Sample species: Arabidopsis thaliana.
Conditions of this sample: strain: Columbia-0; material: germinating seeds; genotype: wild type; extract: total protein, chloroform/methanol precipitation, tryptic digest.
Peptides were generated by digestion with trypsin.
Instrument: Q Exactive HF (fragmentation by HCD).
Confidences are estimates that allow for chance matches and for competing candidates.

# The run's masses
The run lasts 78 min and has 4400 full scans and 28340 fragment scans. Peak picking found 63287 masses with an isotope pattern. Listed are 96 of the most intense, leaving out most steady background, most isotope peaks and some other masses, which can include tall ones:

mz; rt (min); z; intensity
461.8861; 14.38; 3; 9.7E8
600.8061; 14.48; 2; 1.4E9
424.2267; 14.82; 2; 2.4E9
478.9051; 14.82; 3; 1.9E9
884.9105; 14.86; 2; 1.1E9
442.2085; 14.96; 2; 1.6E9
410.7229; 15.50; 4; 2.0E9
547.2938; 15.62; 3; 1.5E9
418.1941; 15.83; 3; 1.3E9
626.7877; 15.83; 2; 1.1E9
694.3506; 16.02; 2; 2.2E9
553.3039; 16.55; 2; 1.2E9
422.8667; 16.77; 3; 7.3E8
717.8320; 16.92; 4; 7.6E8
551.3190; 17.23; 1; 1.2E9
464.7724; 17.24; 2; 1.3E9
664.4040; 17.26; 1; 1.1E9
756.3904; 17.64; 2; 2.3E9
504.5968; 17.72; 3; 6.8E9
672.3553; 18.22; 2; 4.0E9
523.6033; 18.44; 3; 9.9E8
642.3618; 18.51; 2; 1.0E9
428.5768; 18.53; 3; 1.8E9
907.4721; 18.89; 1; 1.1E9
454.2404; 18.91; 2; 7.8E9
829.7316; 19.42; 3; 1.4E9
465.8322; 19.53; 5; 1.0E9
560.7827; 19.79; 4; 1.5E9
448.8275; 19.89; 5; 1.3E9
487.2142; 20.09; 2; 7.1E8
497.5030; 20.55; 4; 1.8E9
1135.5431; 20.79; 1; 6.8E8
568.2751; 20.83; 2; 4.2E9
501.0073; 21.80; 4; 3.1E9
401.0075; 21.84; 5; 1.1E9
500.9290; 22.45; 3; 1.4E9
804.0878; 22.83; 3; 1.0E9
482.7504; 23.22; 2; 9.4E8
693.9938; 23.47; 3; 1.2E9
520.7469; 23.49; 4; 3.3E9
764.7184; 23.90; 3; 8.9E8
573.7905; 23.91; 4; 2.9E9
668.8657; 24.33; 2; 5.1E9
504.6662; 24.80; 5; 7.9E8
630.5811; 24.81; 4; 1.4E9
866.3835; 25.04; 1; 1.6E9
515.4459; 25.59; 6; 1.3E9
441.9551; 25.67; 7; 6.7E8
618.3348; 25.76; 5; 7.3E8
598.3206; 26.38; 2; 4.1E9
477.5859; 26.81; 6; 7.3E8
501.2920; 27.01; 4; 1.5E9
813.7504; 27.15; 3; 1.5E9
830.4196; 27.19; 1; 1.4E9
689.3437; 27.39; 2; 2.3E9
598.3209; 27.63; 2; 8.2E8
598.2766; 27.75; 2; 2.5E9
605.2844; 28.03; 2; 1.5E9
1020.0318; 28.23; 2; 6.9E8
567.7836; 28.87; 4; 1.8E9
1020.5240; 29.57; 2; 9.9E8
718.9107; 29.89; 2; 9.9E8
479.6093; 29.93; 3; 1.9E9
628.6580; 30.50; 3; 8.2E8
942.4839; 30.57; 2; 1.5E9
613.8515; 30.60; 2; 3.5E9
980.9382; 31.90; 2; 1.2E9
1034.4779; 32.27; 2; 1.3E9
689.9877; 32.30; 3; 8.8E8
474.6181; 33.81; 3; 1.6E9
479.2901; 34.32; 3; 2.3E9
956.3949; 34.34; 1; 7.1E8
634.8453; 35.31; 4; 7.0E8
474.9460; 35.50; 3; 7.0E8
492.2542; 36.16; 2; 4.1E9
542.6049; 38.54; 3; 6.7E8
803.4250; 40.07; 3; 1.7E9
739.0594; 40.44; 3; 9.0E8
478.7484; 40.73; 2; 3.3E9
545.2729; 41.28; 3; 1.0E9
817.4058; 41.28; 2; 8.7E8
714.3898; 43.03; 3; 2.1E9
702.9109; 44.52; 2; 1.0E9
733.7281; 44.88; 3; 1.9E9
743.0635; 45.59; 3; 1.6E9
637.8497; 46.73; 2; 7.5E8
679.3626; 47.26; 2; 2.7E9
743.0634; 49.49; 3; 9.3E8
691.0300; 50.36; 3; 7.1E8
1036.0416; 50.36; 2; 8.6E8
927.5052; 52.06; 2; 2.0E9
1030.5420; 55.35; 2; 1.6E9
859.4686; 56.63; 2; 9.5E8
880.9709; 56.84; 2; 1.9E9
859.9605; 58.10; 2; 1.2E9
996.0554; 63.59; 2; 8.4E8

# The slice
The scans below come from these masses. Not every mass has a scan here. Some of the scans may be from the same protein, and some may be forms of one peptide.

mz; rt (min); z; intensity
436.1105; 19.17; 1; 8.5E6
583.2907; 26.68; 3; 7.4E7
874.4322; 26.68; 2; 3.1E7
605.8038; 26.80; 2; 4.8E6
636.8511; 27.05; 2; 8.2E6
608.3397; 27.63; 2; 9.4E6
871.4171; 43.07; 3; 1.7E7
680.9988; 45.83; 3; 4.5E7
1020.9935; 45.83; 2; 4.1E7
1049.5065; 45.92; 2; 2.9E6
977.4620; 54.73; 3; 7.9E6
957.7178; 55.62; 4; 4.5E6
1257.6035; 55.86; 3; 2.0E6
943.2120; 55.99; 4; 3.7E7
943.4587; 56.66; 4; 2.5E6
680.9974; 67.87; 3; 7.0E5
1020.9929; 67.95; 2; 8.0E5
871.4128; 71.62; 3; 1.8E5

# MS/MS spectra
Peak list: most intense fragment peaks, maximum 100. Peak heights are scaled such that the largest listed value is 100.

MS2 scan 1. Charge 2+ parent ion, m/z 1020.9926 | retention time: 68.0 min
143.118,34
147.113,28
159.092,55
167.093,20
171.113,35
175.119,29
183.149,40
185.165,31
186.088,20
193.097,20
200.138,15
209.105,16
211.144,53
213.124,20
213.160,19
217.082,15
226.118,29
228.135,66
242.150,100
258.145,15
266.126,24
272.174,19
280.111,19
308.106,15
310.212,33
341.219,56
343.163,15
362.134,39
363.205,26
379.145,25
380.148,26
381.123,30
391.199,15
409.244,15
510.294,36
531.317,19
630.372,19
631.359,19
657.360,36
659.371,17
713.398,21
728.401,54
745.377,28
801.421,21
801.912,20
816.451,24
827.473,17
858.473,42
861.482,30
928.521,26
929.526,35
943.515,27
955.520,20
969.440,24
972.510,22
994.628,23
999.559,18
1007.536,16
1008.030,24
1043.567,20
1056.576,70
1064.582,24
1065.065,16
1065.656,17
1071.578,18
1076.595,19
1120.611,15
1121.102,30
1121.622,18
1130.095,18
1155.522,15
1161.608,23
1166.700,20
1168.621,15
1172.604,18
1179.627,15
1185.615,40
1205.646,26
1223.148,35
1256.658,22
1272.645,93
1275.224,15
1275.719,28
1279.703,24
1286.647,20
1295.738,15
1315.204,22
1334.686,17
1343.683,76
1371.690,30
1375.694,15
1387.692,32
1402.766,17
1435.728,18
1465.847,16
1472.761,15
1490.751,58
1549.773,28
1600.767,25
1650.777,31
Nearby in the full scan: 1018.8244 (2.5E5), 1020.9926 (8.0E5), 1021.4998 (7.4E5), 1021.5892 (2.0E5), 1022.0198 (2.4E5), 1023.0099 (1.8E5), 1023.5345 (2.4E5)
Assigned peaks:
ion	m/z
y1 +K	147.11
y3 +YV	409.24
y4 +T	510.29
y5 +F	657.36
y6 +A	728.40
y7 +V	827.47
y8 +T	928.52
y9 +A	999.56
y10 +G	1056.58
y11 +E	1185.62
y12 +S	1272.65
y13 +A	1343.68
y14 +F	1490.75
y15 +C[+57.0215]	1650.78
b2 +AV	171.11
b3 +G	228.14
b4 +Y	391.20
y14-H2O	1472.76
a2	143.12
a3	200.14
a4	363.21
internal-C[+57.0215]FA	379.15
internal-GYC[+57.0215]	381.12
Top candidate: AVGYC[+57.0215]FASEGATVAFTYVK
Conf.: secure
Protein: NADPH-dependent aldehyde reductase 1, chloroplastic (ChlADR1, Q9FZ42)

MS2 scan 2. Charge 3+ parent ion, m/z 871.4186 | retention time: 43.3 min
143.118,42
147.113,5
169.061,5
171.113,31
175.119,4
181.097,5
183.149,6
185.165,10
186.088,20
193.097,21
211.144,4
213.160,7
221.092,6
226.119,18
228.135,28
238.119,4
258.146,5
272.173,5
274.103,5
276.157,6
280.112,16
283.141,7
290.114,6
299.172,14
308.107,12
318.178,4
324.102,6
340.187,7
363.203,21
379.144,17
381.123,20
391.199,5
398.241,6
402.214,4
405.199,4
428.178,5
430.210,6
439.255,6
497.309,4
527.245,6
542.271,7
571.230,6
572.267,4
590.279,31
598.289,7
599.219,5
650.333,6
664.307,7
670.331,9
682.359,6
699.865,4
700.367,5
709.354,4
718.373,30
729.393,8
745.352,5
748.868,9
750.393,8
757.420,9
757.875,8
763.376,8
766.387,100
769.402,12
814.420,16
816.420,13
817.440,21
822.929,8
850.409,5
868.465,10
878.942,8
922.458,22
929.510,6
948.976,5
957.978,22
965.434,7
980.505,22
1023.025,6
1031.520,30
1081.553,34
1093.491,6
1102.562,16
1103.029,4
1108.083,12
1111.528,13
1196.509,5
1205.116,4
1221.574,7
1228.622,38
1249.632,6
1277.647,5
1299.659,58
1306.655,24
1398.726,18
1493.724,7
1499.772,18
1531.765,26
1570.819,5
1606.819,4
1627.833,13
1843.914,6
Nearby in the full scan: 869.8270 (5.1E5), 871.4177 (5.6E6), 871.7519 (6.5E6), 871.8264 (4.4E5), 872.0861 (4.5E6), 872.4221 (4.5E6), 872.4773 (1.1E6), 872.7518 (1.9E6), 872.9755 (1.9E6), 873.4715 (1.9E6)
Relative to scan 1, the neutral mass is about 571.26 Da heavier. Recurring here: that scan's b2, b3, b4 and y1. Moved by the same mass: that scan's y3 to 980.51 (y8 here), y4 to 1081.55 (y9 here), y5 to 1228.62 (y10 here), y6 to 1299.66 (y11 here), y7 to 1398.73 (y12 here).
Assigned peaks:
ion	m/z
y1 +K	147.11
y2 +E	276.16
y3 +E	405.20
y5 +GQ	590.28
y6 +K	718.37
y7 +V	817.44
y8 +Y	980.51
y9 +T	1081.55
y10 +F	1228.62
y11 +A	1299.66
y11++	650.33
y12 +V	1398.73
y12++	699.87
y13 +T	1499.77
y13++	750.39
y14 +A	1570.82
y15 +G	1627.83
y15++	814.42
y16++ +E	878.94
y17 +S	1843.91
y17++	922.46
y18++ +A	957.98
y19++ +F	1031.52
y20++ +C[+57.0215]	1111.53
y22++ +GY	1221.57
b2 +AV	171.11
b3 +G	228.14
b4 +Y	391.20
y2-H2O	258.15
y5-H2O	572.27
y6-H2O	700.37
y18-H2O++	948.98
b12-H2O	1196.51
a2	143.12
a4	363.20
internal-GQ	186.09
internal-GY-CO	193.10
internal-GY	221.09
internal-SEG	274.10
internal-C[+57.0215]F-CO	280.11
internal-C[+57.0215]F	308.11
internal-YC[+57.0215]	324.10
internal-C[+57.0215]FA	379.14
internal-GYC[+57.0215]	381.12
Top candidate: AVGYC[+57.0215]FASEGATVAFTYVKGQEEK
Conf.: secure
Protein: NADPH-dependent aldehyde reductase 1, chloroplastic (ChlADR1, Q9FZ42)

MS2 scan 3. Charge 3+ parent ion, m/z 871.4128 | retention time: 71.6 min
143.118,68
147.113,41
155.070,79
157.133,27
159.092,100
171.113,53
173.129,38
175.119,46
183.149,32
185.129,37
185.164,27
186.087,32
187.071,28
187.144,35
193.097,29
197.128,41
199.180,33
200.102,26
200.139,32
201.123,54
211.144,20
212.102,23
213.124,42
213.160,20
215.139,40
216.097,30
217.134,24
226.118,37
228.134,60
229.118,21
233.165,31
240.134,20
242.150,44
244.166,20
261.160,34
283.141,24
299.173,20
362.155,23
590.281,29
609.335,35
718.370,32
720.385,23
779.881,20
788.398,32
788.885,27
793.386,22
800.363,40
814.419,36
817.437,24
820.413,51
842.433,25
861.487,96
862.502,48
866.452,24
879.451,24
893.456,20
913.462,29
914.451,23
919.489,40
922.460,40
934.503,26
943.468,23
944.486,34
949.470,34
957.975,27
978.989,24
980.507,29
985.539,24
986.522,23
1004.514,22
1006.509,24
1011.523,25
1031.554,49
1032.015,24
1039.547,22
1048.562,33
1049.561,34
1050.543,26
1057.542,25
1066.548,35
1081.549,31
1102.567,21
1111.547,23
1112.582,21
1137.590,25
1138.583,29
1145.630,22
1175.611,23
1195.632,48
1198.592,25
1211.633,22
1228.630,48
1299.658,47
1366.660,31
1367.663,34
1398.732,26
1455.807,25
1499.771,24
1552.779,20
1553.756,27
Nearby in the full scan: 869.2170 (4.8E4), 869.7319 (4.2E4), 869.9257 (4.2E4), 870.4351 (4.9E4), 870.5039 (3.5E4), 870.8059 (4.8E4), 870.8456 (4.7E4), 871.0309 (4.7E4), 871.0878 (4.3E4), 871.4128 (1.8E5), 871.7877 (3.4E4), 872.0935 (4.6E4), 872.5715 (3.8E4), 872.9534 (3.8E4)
The same precursor as scan 2, but 28 min later. Shared peaks include scan 2's y10, y11, y12, y13, y15++, y17++, y18++ and y20++.
Assigned peaks:
ion	m/z
y1 +K	147.11
y5	590.28
y6 +K	718.37
y7 +V	817.44
y8 +Y	980.51
y9 +T	1081.55
y10 +F	1228.63
y11 +A	1299.66
y12 +V	1398.73
y13 +T	1499.77
y15++ +GA	814.42
y17++ +SE	922.46
y18++ +A	957.98
y20++ +C[+57.0215]F	1111.55
b2 +AV	171.11
b3 +G	228.13
y14-H2O	1552.78
y17-H2O++	913.46
y18-NH3++	949.47
a2	143.12
a3	200.14
Top candidate: AVGYC[+57.0215]FASEGATVAFTYVKGQEEK
Conf.: probable
Protein: NADPH-dependent aldehyde reductase 1, chloroplastic (ChlADR1, Q9FZ42)

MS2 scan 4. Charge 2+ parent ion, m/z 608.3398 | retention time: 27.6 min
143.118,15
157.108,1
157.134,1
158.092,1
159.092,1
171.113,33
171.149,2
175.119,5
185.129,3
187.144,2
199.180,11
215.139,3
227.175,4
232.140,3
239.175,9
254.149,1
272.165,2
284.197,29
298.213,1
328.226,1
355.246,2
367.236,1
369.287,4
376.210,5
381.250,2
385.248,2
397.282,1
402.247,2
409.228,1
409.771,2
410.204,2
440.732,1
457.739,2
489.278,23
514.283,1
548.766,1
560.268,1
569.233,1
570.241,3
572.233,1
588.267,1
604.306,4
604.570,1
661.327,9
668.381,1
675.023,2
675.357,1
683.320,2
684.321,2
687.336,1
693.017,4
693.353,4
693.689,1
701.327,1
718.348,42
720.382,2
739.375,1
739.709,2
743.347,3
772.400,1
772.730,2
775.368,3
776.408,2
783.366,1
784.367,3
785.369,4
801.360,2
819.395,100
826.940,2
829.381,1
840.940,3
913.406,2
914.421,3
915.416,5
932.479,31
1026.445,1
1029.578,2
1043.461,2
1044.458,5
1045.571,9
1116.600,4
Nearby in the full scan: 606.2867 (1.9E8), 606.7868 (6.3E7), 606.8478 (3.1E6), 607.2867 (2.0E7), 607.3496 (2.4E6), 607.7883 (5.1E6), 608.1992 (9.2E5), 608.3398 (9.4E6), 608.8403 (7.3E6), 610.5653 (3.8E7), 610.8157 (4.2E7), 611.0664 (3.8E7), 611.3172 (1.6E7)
Assigned peaks:
ion	m/z
y1 +R	175.12
y2 +G	232.14
y4 +GI	402.25
y5 +S	489.28
y6 +D	604.31
y7 +G	661.33
y8 +G	718.35
y9 +T	819.40
y9++	410.20
y10 +I	932.48
y11 +L	1045.57
y12 +A	1116.60
b2 +VA	171.11
b3 +L	284.20
b4 +I	397.28
y1-H2O	157.11
y1-NH3	158.09
y8-NH3	701.33
y10-H2O++	457.74
y11-H2O++	514.28
a2	143.12
a4	369.29
internal-AL-CO	157.13
internal-AL	185.13
internal-IT-CO	187.14
internal-LI-CO	199.18
internal-IT	215.14
internal-LI	227.18
internal-ALI	298.21
internal-LITG	385.25
Top candidate: VALITGGDSGIGR
Conf.: secure
Protein: NADPH-dependent aldehyde reductase 1, chloroplastic (ChlADR1, Q9FZ42)

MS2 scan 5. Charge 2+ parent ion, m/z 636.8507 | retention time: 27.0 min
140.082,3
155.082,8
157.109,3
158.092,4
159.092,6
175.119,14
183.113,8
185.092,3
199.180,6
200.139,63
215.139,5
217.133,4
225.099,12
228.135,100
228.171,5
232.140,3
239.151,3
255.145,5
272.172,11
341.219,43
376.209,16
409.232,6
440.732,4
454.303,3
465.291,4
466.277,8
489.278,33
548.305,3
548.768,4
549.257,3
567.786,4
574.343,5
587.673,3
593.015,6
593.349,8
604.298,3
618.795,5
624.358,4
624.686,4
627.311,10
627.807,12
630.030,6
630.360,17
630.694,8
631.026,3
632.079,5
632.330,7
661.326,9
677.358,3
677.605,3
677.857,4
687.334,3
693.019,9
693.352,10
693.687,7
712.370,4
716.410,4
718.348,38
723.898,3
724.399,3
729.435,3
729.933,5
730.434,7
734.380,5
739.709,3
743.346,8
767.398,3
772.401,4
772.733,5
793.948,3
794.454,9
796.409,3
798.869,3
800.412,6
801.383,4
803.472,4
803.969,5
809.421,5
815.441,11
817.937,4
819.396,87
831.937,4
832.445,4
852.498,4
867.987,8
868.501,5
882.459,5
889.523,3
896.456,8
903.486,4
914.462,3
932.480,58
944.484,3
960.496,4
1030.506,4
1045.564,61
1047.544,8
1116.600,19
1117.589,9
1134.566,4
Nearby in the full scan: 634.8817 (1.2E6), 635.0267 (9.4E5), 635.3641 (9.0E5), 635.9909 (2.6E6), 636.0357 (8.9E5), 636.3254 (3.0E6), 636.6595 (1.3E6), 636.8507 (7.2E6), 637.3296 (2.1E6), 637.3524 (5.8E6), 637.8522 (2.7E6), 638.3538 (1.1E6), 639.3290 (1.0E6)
Against scan 4, this peptide measures about 57.02 Da heavier. Recurring here: scan 4's y2, y5, y7, y8, y9, y10, y11 and y12. Moved by the same mass: scan 4's b2 to 228.14, b3 to 341.22, b4 to 454.30.
Assigned peaks:
ion	m/z
y1 +R	175.12
y2 +G	232.14
y5 +SGI	489.28
y7 +GD	661.33
y8 +G	718.35
y9 +T	819.40
y10 +I	932.48
y11 +L	1045.56
y12 +A	1116.60
b2 +[+57.0215]-VA	228.14
b3 +L	341.22
b4 +I	454.30
y1-H2O	157.11
y1-NH3	158.09
y9-H2O	801.38
y10-H2O	914.46
a2	200.14
internal-IT	215.14
Top candidate: [+57.0215]-VALITGGDSGIGR
Conf.: probable
Protein: NADPH-dependent aldehyde reductase 1, chloroplastic (ChlADR1, Q9FZ42)

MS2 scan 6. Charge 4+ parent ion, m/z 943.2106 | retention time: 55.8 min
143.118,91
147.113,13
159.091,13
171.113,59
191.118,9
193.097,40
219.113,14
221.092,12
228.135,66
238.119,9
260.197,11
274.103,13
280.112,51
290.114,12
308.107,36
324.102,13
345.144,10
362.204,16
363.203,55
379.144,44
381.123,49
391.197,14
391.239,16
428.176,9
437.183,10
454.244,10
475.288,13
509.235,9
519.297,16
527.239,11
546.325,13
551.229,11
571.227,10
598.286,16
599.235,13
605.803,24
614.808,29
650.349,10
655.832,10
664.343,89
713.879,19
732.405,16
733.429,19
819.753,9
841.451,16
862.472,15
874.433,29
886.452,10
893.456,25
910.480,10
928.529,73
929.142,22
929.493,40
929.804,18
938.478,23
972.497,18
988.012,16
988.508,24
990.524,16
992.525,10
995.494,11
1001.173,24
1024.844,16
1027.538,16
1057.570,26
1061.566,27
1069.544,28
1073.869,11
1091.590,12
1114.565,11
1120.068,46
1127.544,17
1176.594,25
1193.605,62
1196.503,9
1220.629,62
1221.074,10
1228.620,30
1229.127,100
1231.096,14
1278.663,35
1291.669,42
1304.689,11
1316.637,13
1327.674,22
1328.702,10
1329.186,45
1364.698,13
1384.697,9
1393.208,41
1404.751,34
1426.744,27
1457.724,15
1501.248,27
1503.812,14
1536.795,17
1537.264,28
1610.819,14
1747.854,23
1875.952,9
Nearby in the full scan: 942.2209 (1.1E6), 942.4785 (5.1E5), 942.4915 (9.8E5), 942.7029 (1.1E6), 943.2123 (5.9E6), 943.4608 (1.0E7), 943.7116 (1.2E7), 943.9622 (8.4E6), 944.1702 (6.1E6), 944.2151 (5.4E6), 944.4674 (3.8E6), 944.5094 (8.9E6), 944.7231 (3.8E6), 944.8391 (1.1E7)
Compared with scan 2, this peptide measures about 1157.58 Da heavier. The peaks in common include scan 2's b2, b3, b4 and y1. Moved by the same mass, divided by the ion's charge: that scan's y5 to 1747.85 (y15 here), y6 to 1875.95 (y16 here), y11++ to 1229.13 (y21++ here), y12++ to 1278.66 (y22++ here), y13++ to 1329.19 (y23++ here).
Assigned peaks:
ion	m/z
y1 +K	147.11
y2 +L	260.20
y3 +M	391.24
y4 +Q	519.30
y6 +TL	733.43
y7 +E	862.47
y8 +Q	990.52
y9 +A	1061.57
y10 +D	1176.59
y11 +K	1304.69
y15	1747.85
y15++	874.43
y16 +K	1875.95
y16++	938.48
y17++ +V	988.01
y18++ +Y	1069.54
y19++ +T	1120.07
y20++ +F	1193.61
y21++ +A	1229.13
y21+++	819.75
y22++ +V	1278.66
y23++ +T	1329.19
y23+++	886.45
y24++ +A	1364.70
y25++ +G	1393.21
y25+++	929.14
y26++ +E	1457.72
y27++ +S	1501.25
y27+++	1001.17
y28+++ +A	1024.84
y29+++ +F	1073.87
b2 +AV	171.11
b3 +G	228.14
b4 +Y	391.20
b5 +C[+57.0215]	551.23
y25-NH3++	1384.70
b12-H2O	1196.50
a2	143.12
a4	363.20
internal-FA-CO	191.12
internal-GY-CO	193.10
internal-FA	219.11
internal-GY	221.09
internal-SEG	274.10
internal-C[+57.0215]F-CO	280.11
internal-C[+57.0215]F	308.11
internal-YC[+57.0215]	324.10
internal-ASEG	345.14
internal-C[+57.0215]FA	379.14
internal-GYC[+57.0215]	381.12
y17++ 13C	988.51
Top candidate: AVGYC[+57.0215]FASEGATVAFTYVKGQEEKDAQETLQMLK
Conf.: secure
Protein: NADPH-dependent aldehyde reductase 1, chloroplastic (ChlADR1, Q9FZ42)

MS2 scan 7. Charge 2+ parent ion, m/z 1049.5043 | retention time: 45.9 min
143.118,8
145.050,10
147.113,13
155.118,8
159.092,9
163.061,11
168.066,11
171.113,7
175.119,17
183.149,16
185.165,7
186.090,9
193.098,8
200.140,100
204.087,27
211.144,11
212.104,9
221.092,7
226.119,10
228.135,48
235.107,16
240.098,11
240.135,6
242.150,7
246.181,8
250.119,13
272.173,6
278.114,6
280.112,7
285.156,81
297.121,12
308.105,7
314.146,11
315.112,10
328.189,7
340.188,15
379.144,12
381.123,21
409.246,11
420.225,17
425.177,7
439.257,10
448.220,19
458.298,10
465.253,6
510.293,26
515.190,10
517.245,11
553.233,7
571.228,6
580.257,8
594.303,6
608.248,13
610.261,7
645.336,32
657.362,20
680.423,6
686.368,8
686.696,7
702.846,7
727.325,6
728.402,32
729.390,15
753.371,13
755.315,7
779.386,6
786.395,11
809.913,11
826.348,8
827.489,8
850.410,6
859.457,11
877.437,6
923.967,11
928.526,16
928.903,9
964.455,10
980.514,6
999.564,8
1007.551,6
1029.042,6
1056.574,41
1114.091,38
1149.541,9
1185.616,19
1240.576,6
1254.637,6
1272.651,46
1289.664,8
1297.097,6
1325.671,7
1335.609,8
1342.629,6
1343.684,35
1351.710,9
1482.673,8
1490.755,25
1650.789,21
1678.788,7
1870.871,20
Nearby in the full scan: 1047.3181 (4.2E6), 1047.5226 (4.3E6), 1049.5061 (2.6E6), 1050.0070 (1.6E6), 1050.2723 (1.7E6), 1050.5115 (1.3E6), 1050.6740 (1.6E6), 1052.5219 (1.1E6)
Against scan 1, this peptide measures about 57.02 Da heavier. The peaks in common include scan 1's y5, y6, y10, y11, y12, y13, y14 and y15. Moved by the same mass: scan 1's b2 to 228.14, b3 to 285.16, b4 to 448.22.
Assigned peaks:
ion	m/z
y1 +K	147.11
y2 +V	246.18
y3 +Y	409.25
y4 +T	510.29
y5 +F	657.36
y6 +A	728.40
y10	1056.57
y11 +E	1185.62
y12 +S	1272.65
y13 +A	1343.68
y14 +F	1490.76
y15 +C[+57.0215]	1650.79
y17 +GY	1870.87
b2 +[+57.0215]-AV	228.14
b3 +G	285.16
b4 +Y	448.22
b5 +C[+57.0215]	608.25
b6 +F	755.32
y12-H2O	1254.64
y13-H2O	1325.67
a2	200.14
a4	420.23
a5	580.26
a6	727.33
internal-VA-CO	143.12
internal-VA	171.11
internal-GY-CO	193.10
internal-GY	221.09
internal-C[+57.0215]F-CO	280.11
internal-C[+57.0215]F	308.11
internal-C[+57.0215]FA	379.14
internal-GYC[+57.0215]	381.12
Top candidate: [+57.0215]-AVGYC[+57.0215]FASEGATVAFTYVK
Conf.: favoured
Protein: NADPH-dependent aldehyde reductase 1, chloroplastic (ChlADR1, Q9FZ42), if the peptide is right

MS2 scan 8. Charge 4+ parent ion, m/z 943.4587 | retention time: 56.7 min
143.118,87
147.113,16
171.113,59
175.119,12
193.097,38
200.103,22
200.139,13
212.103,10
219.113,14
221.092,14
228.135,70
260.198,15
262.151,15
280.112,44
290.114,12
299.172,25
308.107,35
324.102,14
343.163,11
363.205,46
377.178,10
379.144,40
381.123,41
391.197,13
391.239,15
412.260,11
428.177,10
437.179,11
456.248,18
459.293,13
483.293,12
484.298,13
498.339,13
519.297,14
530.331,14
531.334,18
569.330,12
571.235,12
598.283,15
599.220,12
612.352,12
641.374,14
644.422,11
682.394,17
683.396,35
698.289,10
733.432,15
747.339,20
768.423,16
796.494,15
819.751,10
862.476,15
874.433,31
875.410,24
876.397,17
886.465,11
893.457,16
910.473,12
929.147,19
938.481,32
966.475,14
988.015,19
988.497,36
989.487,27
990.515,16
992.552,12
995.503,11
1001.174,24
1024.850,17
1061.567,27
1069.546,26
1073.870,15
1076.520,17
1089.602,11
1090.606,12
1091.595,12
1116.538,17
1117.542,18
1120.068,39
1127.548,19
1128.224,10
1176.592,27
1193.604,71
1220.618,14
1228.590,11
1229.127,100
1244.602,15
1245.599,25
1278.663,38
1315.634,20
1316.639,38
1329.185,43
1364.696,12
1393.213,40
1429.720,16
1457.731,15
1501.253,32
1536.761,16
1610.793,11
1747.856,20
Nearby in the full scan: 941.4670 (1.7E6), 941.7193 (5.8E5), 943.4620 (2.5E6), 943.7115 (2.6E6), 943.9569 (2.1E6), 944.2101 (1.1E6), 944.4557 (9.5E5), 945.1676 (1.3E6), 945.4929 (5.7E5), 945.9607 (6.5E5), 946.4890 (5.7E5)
Assigned peaks:
ion	m/z
y1 +K	147.11
y2 +L	260.20
y3 +M	391.24
y4 +Q	519.30
y6 +TL	733.43
y7 +E	862.48
y9 +AQ	1061.57
y10 +D	1176.59
y15	1747.86
y15++	874.43
y16++ +K	938.48
y17++ +V	988.02
y18++ +Y	1069.55
y19++ +T	1120.07
y20++ +F	1193.60
y21++ +A	1229.13
y21+++	819.75
y22++ +V	1278.66
y23++ +T	1329.19
y23+++	886.47
y24++ +A	1364.70
y25++ +G	1393.21
y25+++	929.15
y26++ +E	1457.73
y27++ +S	1501.25
y27+++	1001.17
y28++ +A	1536.76
y28+++	1024.85
y29+++ +F	1073.87
b2 +AV	171.11
b3 +G	228.14
b4 +Y	391.20
y21-NH3++	1220.62
a2	143.12
a3	200.14
a4	363.21
internal-GY-CO	193.10
internal-AQ	200.10
internal-FA	219.11
internal-GY	221.09
internal-C[+57.0215]F-CO	280.11
internal-C[+57.0215]F	308.11
internal-YC[+57.0215]	324.10
internal-C[+57.0215]FA	379.14
internal-GYC[+57.0215]	381.12
Top candidate: AVGYC[+57.0215]FASEGATVAFTYVKGQEEKDAQETLQMLK via the M+1 peak
Conf.: secure
Protein: NADPH-dependent aldehyde reductase 1, chloroplastic (ChlADR1, Q9FZ42)

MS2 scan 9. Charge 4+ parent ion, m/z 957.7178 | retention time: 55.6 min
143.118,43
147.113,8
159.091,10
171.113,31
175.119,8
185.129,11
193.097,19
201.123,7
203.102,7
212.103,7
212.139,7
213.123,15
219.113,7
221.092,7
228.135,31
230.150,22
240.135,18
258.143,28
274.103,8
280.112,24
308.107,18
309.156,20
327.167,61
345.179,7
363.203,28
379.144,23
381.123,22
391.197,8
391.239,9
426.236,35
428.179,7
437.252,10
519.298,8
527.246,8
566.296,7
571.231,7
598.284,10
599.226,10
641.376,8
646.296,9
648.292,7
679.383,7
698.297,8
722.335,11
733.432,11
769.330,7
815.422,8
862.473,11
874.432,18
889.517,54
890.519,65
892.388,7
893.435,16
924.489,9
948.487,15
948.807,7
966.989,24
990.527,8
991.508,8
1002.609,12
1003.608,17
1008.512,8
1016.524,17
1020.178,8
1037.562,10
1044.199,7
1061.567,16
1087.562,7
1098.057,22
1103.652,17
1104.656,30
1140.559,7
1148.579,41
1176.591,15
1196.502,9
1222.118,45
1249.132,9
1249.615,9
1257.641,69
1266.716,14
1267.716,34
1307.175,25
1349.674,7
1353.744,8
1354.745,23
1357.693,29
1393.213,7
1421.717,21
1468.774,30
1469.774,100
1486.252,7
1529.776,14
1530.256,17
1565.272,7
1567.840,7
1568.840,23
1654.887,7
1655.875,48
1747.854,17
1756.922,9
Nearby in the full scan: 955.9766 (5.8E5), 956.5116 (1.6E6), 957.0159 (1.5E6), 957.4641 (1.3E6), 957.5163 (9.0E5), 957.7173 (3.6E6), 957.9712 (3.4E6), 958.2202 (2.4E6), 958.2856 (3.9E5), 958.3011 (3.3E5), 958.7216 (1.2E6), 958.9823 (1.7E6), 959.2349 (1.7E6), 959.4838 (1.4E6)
Assigned peaks:
ion	m/z
y1 +K	147.11
y3 +ML	391.24
y4 +Q	519.30
y6 +TL	733.43
y7 +E	862.47
y8 +Q	990.53
y9 +A	1061.57
y10 +D	1176.59
y15	1747.85
y15++	874.43
y25+++	948.49
y26+++ +E	991.51
y27++ +S	1530.26
y28+++ +A	1044.20
b2 +AV	171.11
b3 +G	228.14
b4 +Y	391.20
b6 +C[+57.0215]F	698.30
b7 +A	769.33
y17-NH3++	1008.51
y19-NH3++	1140.56
y21-H2O++	1249.13
y21-NH3++	1249.62
y23-NH3++	1349.67
b12-H2O	1196.50
a2	143.12
a4	363.20
Top candidate: AVGYC[+57.0215]FASEGATVAFTYVK[+58.0055]GQEEKDAQETLQMLK
Conf.: outside chance
Protein: NADPH-dependent aldehyde reductase 1, chloroplastic (ChlADR1, Q9FZ42), if the peptide is right

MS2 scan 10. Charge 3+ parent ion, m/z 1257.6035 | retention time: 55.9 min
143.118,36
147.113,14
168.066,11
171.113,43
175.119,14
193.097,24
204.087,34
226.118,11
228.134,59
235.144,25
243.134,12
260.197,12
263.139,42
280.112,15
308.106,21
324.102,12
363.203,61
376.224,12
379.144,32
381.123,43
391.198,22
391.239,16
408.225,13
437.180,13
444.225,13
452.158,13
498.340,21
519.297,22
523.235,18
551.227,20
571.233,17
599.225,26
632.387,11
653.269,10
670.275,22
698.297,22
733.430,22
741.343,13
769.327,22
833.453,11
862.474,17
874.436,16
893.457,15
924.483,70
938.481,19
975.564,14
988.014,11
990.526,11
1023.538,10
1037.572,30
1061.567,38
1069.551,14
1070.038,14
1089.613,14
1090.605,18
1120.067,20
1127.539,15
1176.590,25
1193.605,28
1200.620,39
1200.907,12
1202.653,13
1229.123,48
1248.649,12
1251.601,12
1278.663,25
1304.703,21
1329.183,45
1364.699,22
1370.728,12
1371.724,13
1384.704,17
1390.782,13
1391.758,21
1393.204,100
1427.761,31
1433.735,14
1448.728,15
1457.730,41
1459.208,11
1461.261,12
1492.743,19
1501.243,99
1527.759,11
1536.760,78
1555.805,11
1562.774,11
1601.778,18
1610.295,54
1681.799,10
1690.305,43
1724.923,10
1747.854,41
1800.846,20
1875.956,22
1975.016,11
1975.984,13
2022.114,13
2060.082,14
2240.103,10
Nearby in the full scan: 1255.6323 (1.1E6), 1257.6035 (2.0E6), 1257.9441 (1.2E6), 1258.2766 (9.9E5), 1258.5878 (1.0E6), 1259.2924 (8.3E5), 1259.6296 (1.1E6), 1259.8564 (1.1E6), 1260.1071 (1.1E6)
Assigned peaks:
ion	m/z
y1 +K	147.11
y2 +L	260.20
y3 +M	391.24
y4 +Q	519.30
y5 +L	632.39
y6 +T	733.43
y7 +E	862.47
y8 +Q	990.53
y9 +A	1061.57
y10 +D	1176.59
y11 +K	1304.70
y12 +E	1433.74
y13 +E	1562.77
y15 +GQ	1747.85
y15++	874.44
y16 +K	1875.96
y16++	938.48
y17 +V	1975.02
y17++	988.01
y18++ +Y	1069.55
y19++ +T	1120.07
y20++ +F	1193.61
y21++ +A	1229.12
y22++ +V	1278.66
y23++ +T	1329.18
y24++ +A	1364.70
y25++ +G	1393.20
y26++ +E	1457.73
y27++ +S	1501.24
y28++ +A	1536.76
y29++ +F	1610.30
b2 +AV	171.11
b3 +G	228.13
b4 +Y	391.20
b5 +C[+57.0215]	551.23
b6 +F	698.30
b7 +A	769.33
b31++	1690.31
y25-NH3++	1384.70
y26-H2O++	1448.73
y27-NH3++	1492.74
y28-H2O++	1527.76
y29-NH3++	1601.78
b31-NH3++	1681.80
a2	143.12
a4	363.20
a5	523.24
a7	741.34
precursor-NH3+++	1251.60
internal-YV-CO	235.14
internal-YV	263.14
internal-C[+57.0215]F-CO	280.11
internal-C[+57.0215]F	308.11
internal-YC[+57.0215]	324.10
internal-C[+57.0215]FA	379.14
internal-GYC[+57.0215]	381.12
Top candidate: AVGYC[+57.0215]FASEGATVAFTYVKGQEEKDAQETLQMLK via the M+1 peak
Conf.: secure
Protein: NADPH-dependent aldehyde reductase 1, chloroplastic (ChlADR1, Q9FZ42)

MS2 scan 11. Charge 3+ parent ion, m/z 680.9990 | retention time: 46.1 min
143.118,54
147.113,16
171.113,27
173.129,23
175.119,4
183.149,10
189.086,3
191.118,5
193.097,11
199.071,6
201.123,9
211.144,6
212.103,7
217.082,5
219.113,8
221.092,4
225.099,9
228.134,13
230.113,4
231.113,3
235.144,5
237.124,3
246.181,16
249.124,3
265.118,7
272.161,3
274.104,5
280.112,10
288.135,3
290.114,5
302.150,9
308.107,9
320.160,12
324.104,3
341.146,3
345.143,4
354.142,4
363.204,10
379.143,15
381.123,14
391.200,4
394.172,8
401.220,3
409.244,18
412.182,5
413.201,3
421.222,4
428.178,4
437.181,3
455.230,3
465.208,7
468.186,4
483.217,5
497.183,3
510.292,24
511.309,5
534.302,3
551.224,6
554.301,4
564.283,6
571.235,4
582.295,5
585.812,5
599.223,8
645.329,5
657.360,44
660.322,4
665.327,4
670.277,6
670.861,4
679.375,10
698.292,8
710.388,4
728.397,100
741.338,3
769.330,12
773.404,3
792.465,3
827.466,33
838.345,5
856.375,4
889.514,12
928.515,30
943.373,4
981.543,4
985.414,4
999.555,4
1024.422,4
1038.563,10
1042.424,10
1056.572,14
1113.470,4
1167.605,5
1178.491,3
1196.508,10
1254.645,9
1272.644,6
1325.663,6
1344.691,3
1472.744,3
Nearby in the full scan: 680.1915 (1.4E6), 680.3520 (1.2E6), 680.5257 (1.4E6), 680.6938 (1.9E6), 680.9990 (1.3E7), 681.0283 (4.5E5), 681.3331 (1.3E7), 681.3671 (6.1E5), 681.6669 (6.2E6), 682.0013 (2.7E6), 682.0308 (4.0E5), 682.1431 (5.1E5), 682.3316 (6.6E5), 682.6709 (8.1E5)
The same neutral mass as scan 1, at another charge, but 22 min earlier. The peaks in common include scan 1's y4, y5, y6, y7, y8, y9, y10 and y12.
Assigned peaks:
ion	m/z
y1 +K	147.11
y2 +V	246.18
y3 +Y	409.24
y4 +T	510.29
y5 +F	657.36
y6 +A	728.40
y7 +V	827.47
y8 +T	928.52
y9 +A	999.56
y10 +G	1056.57
y12 +SE	1272.64
b2 +AV	171.11
b3 +G	228.13
b4 +Y	391.20
b5 +C[+57.0215]	551.22
b6 +F	698.29
b7 +A	769.33
b9 +SE	985.41
b10 +G	1042.42
b11 +A	1113.47
y6-H2O	710.39
y9-H2O	981.54
y10-H2O	1038.56
y11-H2O	1167.61
y12-H2O	1254.65
y13-H2O	1325.66
y14-H2O	1472.74
b10-H2O	1024.42
b12-H2O	1196.51
a2	143.12
a4	363.20
a7	741.34
internal-TV-CO	173.13
internal-SE-CO	189.09
internal-FA-CO	191.12
internal-GY-CO	193.10
internal-SE-H2O	199.07
internal-TV	201.12
internal-GAT-H2O	212.10
internal-SE	217.08
internal-FA	219.11
internal-GY	221.09
internal-GAT	230.11
internal-FT-H2O	231.11
internal-TY-CO	237.12
internal-FT	249.12
internal-TY	265.12
internal-ATV	272.16
internal-SEG	274.10
internal-C[+57.0215]F-CO	280.11
internal-C[+57.0215]F	308.11
internal-VGY	320.16
internal-YC[+57.0215]	324.10
internal-C[+57.0215]FA	379.14
internal-GYC[+57.0215]	381.12
Top candidate: AVGYC[+57.0215]FASEGATVAFTYVK
Conf.: secure
Protein: NADPH-dependent aldehyde reductase 1, chloroplastic (ChlADR1, Q9FZ42)

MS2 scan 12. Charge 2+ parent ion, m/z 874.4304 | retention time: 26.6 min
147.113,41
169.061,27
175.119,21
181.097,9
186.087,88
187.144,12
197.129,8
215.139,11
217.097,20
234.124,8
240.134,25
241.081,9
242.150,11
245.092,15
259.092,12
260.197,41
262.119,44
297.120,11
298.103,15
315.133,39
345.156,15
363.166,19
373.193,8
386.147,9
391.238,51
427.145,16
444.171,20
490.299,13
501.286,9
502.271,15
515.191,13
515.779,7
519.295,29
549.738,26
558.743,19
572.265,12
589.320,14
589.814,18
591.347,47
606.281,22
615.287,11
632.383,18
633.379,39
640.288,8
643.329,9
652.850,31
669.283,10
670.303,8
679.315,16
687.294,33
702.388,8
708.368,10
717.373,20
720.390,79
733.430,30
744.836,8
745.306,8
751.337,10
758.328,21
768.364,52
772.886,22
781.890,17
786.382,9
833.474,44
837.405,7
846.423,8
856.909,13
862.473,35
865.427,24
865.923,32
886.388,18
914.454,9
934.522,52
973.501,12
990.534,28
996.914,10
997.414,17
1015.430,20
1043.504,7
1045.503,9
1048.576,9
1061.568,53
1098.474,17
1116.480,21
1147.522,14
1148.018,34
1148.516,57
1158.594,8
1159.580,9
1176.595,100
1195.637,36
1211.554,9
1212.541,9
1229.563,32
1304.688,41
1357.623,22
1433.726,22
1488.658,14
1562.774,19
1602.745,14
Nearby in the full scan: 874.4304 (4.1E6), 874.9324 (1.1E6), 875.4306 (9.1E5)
Relative to scan 6, this peptide measures about 2021.97 Da lighter. Recurring here: scan 6's y3, y4, y6, y7, y8, y9, y10 and y11.
Assigned peaks:
ion	m/z
y1 +K	147.11
y2 +L	260.20
y3 +M	391.24
y4 +Q	519.30
y5 +L	632.38
y6 +T	733.43
y7 +E	862.47
y8 +Q	990.53
y9 +A	1061.57
y10 +D	1176.60
y11 +K	1304.69
y11++	652.85
y12 +E	1433.73
y12++	717.37
y13 +E	1562.77
y13++	781.89
b2 +GQ	186.09
b3 +E	315.13
b4 +E	444.17
b5 +K	572.27
b6 +D	687.29
b7 +A	758.33
b8 +Q	886.39
b9 +E	1015.43
b10 +T	1116.48
b10++	558.74
b11 +L	1229.56
b11++	615.29
b12 +Q	1357.62
b12++	679.32
b13 +M	1488.66
b13++	744.84
y4-H2O	501.29
y4-NH3	502.27
y8-NH3	973.50
y10-H2O	1158.59
y10-NH3	1159.58
y12-H2O++	708.37
y13-H2O++	772.89
y14-NH3++	837.41
b2-NH3	169.06
b3-H2O	297.12
b3-NH3	298.10
b4-NH3	427.15
b6-H2O	669.28
b9-H2O	997.41
b10-H2O	1098.47
b10-H2O++	549.74
b11-H2O	1211.55
b11-NH3	1212.54
b11-H2O++	606.28
b12-H2O++	670.30
precursor-H2O++	865.43
precursor-NH3++	865.92
internal-TL-CO	187.14
internal-TL-H2O	197.13
internal-TL	215.14
internal-EE-H2O	241.08
internal-LQ	242.15
internal-EE	259.09
internal-LQM	373.19
Top candidate: GQEEKDAQETLQMLK
Conf.: secure
Protein: NADPH-dependent aldehyde reductase 1, chloroplastic (ChlADR1, Q9FZ42)

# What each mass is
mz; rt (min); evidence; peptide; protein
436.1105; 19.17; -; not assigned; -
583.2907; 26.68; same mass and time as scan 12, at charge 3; GQEEKDAQETLQMLK; ChlADR1
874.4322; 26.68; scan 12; GQEEKDAQETLQMLK; ChlADR1
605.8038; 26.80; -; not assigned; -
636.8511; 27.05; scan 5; [+57.0215]-VALITGGDSGIGR; ChlADR1
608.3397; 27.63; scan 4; VALITGGDSGIGR; ChlADR1
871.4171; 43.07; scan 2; AVGYC[+57.0215]FASEGATVAFTYVKGQEEK; ChlADR1
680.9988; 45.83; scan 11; AVGYC[+57.0215]FASEGATVAFTYVK; ChlADR1
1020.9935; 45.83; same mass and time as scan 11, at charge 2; AVGYC[+57.0215]FASEGATVAFTYVK; ChlADR1
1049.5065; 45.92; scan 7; [+57.0215]-AVGYC[+57.0215]FASEGATVAFTYVK (uncertain); ChlADR1, if the peptide is right
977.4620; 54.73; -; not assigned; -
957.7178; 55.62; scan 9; AVGYC[+57.0215]FASEGATVAFTYVK[+58.0055]GQEEKDAQETLQMLK (only a guess); ChlADR1, if the peptide is right
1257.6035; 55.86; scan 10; AVGYC[+57.0215]FASEGATVAFTYVKGQEEKDAQETLQMLK via the M+1 peak; ChlADR1
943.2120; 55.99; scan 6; AVGYC[+57.0215]FASEGATVAFTYVKGQEEKDAQETLQMLK; ChlADR1
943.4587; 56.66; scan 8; AVGYC[+57.0215]FASEGATVAFTYVKGQEEKDAQETLQMLK via the M+1 peak; ChlADR1
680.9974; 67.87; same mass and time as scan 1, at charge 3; AVGYC[+57.0215]FASEGATVAFTYVK; ChlADR1
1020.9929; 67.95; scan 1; AVGYC[+57.0215]FASEGATVAFTYVK; ChlADR1
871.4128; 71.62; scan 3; AVGYC[+57.0215]FASEGATVAFTYVKGQEEK; ChlADR1

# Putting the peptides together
- Scans 1, 2, 3, 4, 5, 6, 8, 10, 11 and 12: 5 peptides of NADPH-dependent aldehyde reductase 1, chloroplastic (ChlADR1, Q9FZ42). These scans cover residues 39-85 of its 288 residues. Scans 7 and 9 may belong here too.